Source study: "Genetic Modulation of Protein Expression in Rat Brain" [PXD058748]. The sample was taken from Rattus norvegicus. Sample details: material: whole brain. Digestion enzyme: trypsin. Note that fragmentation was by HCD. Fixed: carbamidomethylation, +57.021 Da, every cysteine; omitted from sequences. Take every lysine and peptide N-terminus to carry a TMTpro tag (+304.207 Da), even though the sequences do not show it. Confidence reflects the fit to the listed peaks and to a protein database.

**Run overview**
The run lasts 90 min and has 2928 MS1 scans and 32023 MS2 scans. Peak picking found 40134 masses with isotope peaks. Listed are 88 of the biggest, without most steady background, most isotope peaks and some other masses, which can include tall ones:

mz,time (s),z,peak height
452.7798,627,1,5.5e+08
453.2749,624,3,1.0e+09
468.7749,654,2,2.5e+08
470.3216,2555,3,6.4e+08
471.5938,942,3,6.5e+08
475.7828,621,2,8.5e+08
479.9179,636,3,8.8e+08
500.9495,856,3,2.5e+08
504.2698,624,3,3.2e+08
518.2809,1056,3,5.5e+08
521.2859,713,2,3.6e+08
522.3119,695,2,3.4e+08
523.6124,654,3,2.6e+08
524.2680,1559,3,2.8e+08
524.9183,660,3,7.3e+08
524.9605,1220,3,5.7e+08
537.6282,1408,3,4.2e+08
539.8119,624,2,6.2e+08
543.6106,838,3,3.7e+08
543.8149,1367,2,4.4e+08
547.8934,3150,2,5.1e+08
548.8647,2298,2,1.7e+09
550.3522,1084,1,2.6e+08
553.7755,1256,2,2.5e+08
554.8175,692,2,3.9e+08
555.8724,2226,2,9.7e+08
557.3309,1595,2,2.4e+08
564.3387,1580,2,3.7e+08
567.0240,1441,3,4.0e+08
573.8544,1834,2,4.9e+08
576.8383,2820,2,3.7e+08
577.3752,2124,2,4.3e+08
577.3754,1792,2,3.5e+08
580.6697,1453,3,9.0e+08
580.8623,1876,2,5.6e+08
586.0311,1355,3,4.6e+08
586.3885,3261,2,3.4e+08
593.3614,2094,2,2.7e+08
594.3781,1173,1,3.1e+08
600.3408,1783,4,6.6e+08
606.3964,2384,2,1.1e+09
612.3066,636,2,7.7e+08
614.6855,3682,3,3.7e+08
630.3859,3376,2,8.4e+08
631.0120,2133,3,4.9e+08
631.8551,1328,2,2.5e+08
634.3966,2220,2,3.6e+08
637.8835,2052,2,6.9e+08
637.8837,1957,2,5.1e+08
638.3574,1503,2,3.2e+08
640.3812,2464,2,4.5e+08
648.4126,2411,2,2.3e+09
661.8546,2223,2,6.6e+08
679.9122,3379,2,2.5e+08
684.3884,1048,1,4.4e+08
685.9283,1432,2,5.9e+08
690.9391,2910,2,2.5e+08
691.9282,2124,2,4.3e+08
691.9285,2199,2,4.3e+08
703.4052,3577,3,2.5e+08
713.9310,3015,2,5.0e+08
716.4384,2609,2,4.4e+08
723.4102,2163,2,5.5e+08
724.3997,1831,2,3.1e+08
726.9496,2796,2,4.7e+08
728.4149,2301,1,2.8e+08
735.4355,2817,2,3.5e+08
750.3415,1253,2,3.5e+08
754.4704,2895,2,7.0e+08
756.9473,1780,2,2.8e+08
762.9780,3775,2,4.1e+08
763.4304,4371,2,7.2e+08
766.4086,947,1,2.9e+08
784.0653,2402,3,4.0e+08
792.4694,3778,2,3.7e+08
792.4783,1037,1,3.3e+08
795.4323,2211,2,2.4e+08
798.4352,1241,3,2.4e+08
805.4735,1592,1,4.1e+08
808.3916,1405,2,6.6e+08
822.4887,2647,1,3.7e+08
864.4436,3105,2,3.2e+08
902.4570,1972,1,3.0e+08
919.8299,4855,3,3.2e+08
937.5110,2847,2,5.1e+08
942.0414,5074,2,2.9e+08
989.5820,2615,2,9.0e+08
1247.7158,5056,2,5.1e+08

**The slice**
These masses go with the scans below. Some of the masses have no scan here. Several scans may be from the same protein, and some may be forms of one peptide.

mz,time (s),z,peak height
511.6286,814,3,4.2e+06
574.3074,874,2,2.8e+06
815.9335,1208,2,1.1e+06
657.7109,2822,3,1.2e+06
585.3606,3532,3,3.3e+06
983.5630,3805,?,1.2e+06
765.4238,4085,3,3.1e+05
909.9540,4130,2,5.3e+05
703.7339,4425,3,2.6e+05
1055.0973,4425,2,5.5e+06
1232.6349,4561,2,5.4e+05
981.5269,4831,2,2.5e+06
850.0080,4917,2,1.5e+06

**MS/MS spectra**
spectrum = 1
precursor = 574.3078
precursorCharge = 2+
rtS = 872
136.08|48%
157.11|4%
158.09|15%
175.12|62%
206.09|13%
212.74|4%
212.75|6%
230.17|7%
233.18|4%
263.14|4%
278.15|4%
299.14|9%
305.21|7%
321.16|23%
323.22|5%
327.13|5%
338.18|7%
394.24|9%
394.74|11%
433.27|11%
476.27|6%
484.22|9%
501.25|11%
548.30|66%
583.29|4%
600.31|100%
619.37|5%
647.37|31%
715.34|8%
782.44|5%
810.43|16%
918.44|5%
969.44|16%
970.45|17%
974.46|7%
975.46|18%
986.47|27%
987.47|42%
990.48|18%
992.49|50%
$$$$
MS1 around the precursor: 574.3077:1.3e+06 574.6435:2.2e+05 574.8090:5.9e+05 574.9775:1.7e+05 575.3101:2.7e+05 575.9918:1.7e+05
Top candidate: AGDVYYR, very high, 99%
From: Sushi, nidogen and EGF-like domain-containing protein 1 (Sned1, Q5ZQU0)
Peak annotations: 175.12 is y1 | 338.18 is y2 | 501.25 is y3 | 600.31 is y4 | 715.34 is y5 | 433.27 is b2 | 548.30 is b3 | 647.37 is b4 | 810.43 is b5 | 157.11 is y1-H2O | 158.09 is y1-NH3 | 321.16 is y2-NH3 | 484.22 is y3-NH3 | 583.29 is y4-NH3 | 619.37 is a4 | 782.44 is a5 | 263.14 is int VY | 299.14 is int YY-CO | 327.13 is int YY | 136.08 is imm. Y | 305.21 is tag ion

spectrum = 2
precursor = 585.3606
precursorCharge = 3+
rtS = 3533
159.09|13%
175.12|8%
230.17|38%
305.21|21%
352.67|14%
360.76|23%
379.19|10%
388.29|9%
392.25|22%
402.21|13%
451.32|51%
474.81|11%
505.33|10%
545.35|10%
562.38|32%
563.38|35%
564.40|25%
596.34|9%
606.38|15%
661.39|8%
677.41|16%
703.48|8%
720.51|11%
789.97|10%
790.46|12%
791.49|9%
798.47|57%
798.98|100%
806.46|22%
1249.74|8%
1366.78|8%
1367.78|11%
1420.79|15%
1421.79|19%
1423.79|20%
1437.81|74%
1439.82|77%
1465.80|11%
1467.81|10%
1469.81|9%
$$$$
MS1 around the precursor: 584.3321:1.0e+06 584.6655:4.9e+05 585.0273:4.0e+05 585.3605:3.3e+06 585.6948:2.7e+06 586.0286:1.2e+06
Top candidate: SLTAEIDRLK, very high, 99%
From: Arginine--tRNA ligase, cytoplasmic (Rars1, P40329)
Peak annotations: 451.32 is y1 | 564.40 is y2 | 720.51 is y3 | 360.76 is y3^2 | 474.81 is y5^2 | 1249.74 is y8 | 392.25 is b1 | 505.33 is b2 | 606.38 is b3 | 677.41 is b4 | 806.46 is b5 | 703.48 is y3-NH3 | 305.21 is tag ion

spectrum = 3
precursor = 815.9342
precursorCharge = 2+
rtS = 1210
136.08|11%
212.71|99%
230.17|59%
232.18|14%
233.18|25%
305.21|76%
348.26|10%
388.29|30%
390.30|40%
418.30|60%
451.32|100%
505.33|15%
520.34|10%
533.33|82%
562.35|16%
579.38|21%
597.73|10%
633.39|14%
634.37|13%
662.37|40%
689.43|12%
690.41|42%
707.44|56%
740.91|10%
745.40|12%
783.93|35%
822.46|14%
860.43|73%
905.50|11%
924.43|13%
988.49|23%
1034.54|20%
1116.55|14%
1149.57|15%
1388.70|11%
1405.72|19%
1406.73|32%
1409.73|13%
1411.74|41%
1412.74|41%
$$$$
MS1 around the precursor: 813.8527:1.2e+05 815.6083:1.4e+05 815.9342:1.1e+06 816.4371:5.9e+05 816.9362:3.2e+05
Top candidate: LDEM(+15.99)DQQK, very high, 99%
From: Epidermal growth factor receptor pathway substrate 15-like 1 (Eps15l1, A0A0G2QC53)
Peak annotations: 451.32 is y1 | 579.38 is y2 | 707.44 is y3 | 822.46 is y4 | 418.30 is b1 | 533.33 is b2 | 662.37 is b3 | 924.43 is b5 | 562.35 is y2-NH3 | 689.43 is y3-H2O | 690.41 is y3-NH3 | 905.50 is y5-CH4SO | 1034.54 is y6-CH4SO | 1149.57 is y7-CH4SO | 745.40 is b4-CH4SO | 860.43 is b5-CH4SO | 988.49 is b6-CH4SO | 1116.55 is b7-CH4SO | 390.30 is a1 | 505.33 is a2 | 634.37 is a3 | 783.93 is prec-CH4SO^2 | 305.21 is tag ion

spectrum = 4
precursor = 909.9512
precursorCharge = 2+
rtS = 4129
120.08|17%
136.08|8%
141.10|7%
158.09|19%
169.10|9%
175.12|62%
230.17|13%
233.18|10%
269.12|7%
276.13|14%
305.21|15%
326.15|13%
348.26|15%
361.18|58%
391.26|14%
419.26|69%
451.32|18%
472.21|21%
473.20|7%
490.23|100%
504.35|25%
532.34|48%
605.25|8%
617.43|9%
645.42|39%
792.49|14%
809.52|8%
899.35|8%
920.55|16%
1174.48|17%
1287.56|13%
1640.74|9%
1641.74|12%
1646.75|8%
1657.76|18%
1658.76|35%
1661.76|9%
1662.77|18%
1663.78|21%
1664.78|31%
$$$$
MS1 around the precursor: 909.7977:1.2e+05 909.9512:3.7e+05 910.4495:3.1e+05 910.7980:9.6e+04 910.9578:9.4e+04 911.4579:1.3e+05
Top candidate: NLIFQMYDEGER, very high, 99%
From: Structural maintenance of chromosomes flexible hinge domain containing 1 (Smchd1, A0A8I6GAU4)
Peak annotations: 175.12 is y1 | 361.18 is y3 | 490.23 is y4 | 605.25 is y5 | 899.35 is y7 | 1174.48 is y9 | 1287.56 is y10 | 419.26 is b1 | 532.34 is b2 | 645.42 is b3 | 792.49 is b4 | 920.55 is b5 | 158.09 is y1-NH3 | 472.21 is y4-H2O | 473.20 is y4-NH3 | 391.26 is a1 | 504.35 is a2 | 617.43 is a3 | 276.13 is int FQ | 120.08 is imm. F | 136.08 is imm. Y | 305.21 is tag ion

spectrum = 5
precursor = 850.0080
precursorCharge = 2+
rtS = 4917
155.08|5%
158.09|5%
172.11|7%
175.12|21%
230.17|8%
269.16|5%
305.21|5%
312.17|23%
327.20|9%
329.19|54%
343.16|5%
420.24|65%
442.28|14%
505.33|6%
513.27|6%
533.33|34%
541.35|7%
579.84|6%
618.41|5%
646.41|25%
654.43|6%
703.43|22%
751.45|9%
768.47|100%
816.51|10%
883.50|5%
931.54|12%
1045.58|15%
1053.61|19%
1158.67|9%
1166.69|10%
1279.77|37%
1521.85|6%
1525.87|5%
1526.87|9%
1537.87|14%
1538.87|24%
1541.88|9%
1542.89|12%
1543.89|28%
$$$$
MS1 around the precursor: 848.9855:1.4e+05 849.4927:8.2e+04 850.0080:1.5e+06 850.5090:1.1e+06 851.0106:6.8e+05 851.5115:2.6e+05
Top candidate: DLIGIDNLVIPGR, very high, 99%
From: FERM, ARHGEF and pleckstrin domain-containing protein 1 (Farp1, F1LYQ8)
Peak annotations: 175.12 is y1 | 329.19 is y3 | 442.28 is y4 | 541.35 is y5 | 654.43 is y6 | 768.47 is y7 | 883.50 is y8 | 1053.61 is y10 | 1166.69 is y11 | 1279.77 is y12 | 420.24 is b1 | 533.33 is b2 | 646.41 is b3 | 703.43 is b4 | 816.51 is b5 | 931.54 is b6 | 1045.58 is b7 | 1158.67 is b8 | 158.09 is y1-NH3 | 312.17 is y3-NH3 | 751.45 is y7-NH3 | 505.33 is a2 | 618.41 is a3 | 155.08 is int PG | 327.20 is int NLV | 343.16 is int IDN | 305.21 is tag ion

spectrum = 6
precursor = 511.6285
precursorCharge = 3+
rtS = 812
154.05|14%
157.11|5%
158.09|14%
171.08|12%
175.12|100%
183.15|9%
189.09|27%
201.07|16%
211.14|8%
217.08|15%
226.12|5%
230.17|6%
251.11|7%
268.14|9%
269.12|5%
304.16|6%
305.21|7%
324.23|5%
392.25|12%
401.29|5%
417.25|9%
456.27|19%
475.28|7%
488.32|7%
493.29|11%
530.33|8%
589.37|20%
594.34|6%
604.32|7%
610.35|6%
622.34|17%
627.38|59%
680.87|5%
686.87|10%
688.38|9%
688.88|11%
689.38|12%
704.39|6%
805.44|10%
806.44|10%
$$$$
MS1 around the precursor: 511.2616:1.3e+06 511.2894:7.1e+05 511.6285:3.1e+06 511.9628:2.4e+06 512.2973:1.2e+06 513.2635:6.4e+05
Top candidate: STEQRPLLER, very high, 99%
From: Regulating synaptic membrane exocytosis protein 2 (Rims2, Q9JIS1)
Peak annotations: 175.12 is y1 | 304.16 is y2 | 417.25 is y3 | 530.33 is y4 | 627.38 is y5 | 456.27 is y7^2 | 392.25 is b1 | 493.29 is b2 | 622.34 is b3 | 157.11 is y1-H2O | 158.09 is y1-NH3 | 610.35 is y5-NH3 | 475.28 is b2-H2O | 604.32 is b3-H2O | 594.34 is a3 | 183.15 is int PL-CO | 211.14 is int PL | 324.23 is int PLL | 305.21 is tag ion

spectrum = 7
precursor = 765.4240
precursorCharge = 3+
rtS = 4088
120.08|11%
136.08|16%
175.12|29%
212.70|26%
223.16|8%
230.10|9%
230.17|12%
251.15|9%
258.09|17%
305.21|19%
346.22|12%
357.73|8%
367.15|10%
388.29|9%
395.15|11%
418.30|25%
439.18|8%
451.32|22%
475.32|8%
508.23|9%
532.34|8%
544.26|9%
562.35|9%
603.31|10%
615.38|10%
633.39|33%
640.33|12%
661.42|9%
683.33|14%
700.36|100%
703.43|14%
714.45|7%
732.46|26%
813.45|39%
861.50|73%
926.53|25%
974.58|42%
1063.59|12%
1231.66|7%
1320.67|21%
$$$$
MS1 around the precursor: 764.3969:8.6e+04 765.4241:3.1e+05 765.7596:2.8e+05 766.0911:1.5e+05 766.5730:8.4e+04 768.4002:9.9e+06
Top candidate: LGGTVELPCHLLPPTTER, very high, 99%
From: Nectin cell adhesion molecule 2 (Nectin2, Q5FVC5)
Peak annotations: 175.12 is y1 | 603.31 is y5 | 700.36 is y6 | 813.45 is y7 | 926.53 is y8 | 1063.59 is y9 | 1320.67 is y11 | 418.30 is b1 | 475.32 is b2 | 532.34 is b3 | 633.39 is b4 | 732.46 is b5 | 861.50 is b6 | 974.58 is b7 | 1231.66 is b9 | 683.33 is y6-NH3 | 615.38 is b4-H2O | 714.45 is b5-H2O | 223.16 is int HL-CO | 230.10 is int PC-CO | 251.15 is int HL | 258.09 is int PC | 395.15 is int PCH | 508.23 is int LPCH | 305.21 is tag ion

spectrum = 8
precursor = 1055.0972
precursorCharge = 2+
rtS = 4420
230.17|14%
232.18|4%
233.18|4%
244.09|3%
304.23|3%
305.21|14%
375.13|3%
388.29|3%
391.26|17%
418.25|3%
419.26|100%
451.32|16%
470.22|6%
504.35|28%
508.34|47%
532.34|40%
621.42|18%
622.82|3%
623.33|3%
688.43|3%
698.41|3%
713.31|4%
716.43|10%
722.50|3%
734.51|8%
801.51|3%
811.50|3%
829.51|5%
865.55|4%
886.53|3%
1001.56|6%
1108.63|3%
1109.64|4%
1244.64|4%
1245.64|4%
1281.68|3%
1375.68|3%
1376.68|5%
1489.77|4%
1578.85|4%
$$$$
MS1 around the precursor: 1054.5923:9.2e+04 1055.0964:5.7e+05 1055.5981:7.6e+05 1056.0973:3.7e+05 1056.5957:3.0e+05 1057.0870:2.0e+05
Top candidate: NLPSLGDNEMLIGK, very high, 99%
From: Solute carrier family 7, member 14 (Slc7a14, D3ZSU3)
Peak annotations: 451.32 is y1 | 508.34 is y2 | 621.42 is y3 | 734.51 is y4 | 865.55 is y5 | 1108.63 is y7 | 419.26 is b1 | 532.34 is b2 | 716.43 is b4 | 829.51 is b5 | 886.53 is b6 | 1001.56 is b7 | 1244.64 is b9 | 1375.68 is b10 | 698.41 is b4-H2O | 811.50 is b5-H2O | 391.26 is a1 | 504.35 is a2 | 688.43 is a4 | 801.51 is a5 | 244.09 is int NE | 375.13 is int NEM | 470.22 is int PSLGD | 305.21 is tag ion | 1245.64 is b9 13C

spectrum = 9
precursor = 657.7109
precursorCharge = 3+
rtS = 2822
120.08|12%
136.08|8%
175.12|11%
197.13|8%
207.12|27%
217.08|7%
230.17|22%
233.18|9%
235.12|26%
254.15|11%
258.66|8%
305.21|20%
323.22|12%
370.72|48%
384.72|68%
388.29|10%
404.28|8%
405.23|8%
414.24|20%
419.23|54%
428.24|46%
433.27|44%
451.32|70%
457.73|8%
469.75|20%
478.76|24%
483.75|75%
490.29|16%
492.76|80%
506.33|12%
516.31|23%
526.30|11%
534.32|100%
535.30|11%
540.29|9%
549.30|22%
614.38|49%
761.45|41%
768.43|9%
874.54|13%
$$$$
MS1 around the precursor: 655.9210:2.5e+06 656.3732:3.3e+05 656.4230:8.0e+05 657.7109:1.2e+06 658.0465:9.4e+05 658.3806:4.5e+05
Top candidate: QTPHSEIIFYK, very high, 99%
From: ASH2 like histone lysine methyltransferase complex subunit (Ash2l, A0A0G2JT90)
Peak annotations: 451.32 is y1 | 614.38 is y2 | 761.45 is y3 | 874.54 is y4 | 433.27 is b1 | 534.32 is b2 | 768.43 is b4 | 384.72 is b4^2 | 428.24 is b5^2 | 492.76 is b6^2 | 549.30 is b7^2 | 516.31 is b2-H2O | 419.23 is b5-H2O^2 | 483.75 is b6-H2O^2 | 540.29 is b7-H2O^2 | 506.33 is a2 | 207.12 is int PH-CO | 217.08 is int SE | 235.12 is int PH | 120.08 is imm. F | 136.08 is imm. Y | 305.21 is tag ion

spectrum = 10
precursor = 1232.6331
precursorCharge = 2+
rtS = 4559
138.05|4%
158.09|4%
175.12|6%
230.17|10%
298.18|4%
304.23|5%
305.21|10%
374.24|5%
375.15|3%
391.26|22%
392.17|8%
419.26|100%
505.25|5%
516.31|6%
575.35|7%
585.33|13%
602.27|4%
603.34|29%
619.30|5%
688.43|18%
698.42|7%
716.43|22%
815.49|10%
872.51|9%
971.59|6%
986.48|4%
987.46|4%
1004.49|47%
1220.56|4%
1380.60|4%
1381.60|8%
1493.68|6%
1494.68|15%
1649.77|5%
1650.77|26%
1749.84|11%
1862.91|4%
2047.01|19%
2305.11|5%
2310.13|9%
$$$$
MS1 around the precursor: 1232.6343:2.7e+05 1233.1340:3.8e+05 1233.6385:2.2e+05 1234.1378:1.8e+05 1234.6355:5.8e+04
Top candidate: NPSIVGVLCTDSQGLNLGCR, very high, 99%
From: Ragulator complex protein LAMTOR5 (Lamtor5, D3ZF11)
Peak annotations: 175.12 is y1 | 392.17 is y3 | 505.25 is y4 | 619.30 is y5 | 1004.49 is y9 | 1220.56 is y11 | 1380.60 is y12 | 1493.68 is y13 | 1649.77 is y15 | 419.26 is b1 | 516.31 is b2 | 603.34 is b3 | 716.43 is b4 | 815.49 is b5 | 872.51 is b6 | 971.59 is b7 | 158.09 is y1-NH3 | 375.15 is y3-NH3 | 602.27 is y5-NH3 | 986.48 is y9-H2O | 987.46 is y9-NH3 | 585.33 is b3-H2O | 698.42 is b4-H2O | 391.26 is a1 | 575.35 is a3 | 688.43 is a4 | 298.18 is int PSI | 305.21 is tag ion

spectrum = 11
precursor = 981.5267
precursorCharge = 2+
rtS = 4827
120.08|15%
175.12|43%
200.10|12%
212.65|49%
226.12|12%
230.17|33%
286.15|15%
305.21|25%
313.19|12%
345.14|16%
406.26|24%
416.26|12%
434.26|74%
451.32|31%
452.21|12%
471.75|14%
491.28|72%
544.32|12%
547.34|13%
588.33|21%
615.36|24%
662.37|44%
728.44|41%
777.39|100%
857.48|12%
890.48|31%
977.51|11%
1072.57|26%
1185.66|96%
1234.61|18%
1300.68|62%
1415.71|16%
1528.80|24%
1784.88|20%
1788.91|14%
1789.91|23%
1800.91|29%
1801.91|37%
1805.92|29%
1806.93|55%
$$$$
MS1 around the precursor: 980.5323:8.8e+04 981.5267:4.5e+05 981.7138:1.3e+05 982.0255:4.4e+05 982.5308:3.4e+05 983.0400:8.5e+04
Top candidate: ELDDISQEIAQLQR, very high, 99%
From: Epidermal growth factor receptor pathway substrate 15-like 1 (Eps15l1, A0A0G2QC53)
Peak annotations: 175.12 is y1 | 416.26 is y3 | 544.32 is y4 | 615.36 is y5 | 728.44 is y6 | 857.48 is y7 | 1072.57 is y9 | 1185.66 is y10 | 1300.68 is y11 | 1415.71 is y12 | 1528.80 is y13 | 434.26 is b1 | 547.34 is b2 | 662.37 is b3 | 777.39 is b4 | 890.48 is b5 | 977.51 is b6 | 1234.61 is b8 | 286.15 is y2-NH3 | 406.26 is a1 | 200.10 is int AQ | 313.19 is int IAQ | 345.14 is int SQE | 305.21 is tag ion

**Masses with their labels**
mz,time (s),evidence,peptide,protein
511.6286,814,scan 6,STEQRPLLER,Rims2
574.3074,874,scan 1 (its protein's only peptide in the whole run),AGDVYYR,Sned1 (rests on one peptide)
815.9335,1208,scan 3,LDEM(+15.99)DQQK,Eps15l1
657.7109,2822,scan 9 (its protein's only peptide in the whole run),QTPHSEIIFYK,Ash2l (rests on one peptide)
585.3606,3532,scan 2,SLTAEIDRLK,Rars1
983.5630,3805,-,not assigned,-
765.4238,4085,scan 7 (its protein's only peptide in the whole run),LGGTVELPCHLLPPTTER,Nectin2 (rests on one peptide)
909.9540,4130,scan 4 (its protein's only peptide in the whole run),NLIFQMYDEGER,Smchd1 (rests on one peptide)
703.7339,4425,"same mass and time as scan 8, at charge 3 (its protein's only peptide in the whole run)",NLPSLGDNEMLIGK,Slc7a14 (rests on one peptide)
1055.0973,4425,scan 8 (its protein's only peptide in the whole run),NLPSLGDNEMLIGK,Slc7a14 (rests on one peptide)
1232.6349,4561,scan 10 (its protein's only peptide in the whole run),NPSIVGVLCTDSQGLNLGCR,Lamtor5 (rests on one peptide)
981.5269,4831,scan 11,ELDDISQEIAQLQR,Eps15l1
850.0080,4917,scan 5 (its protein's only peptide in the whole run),DLIGIDNLVIPGR,Farp1 (rests on one peptide)

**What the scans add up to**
- Scans 3 and 11: 2 peptides of Epidermal growth factor receptor pathway substrate 15-like 1 (Eps15l1, A0A0G2QC53). These scans cover residues 385-398 and 449-456 of its 878 residues.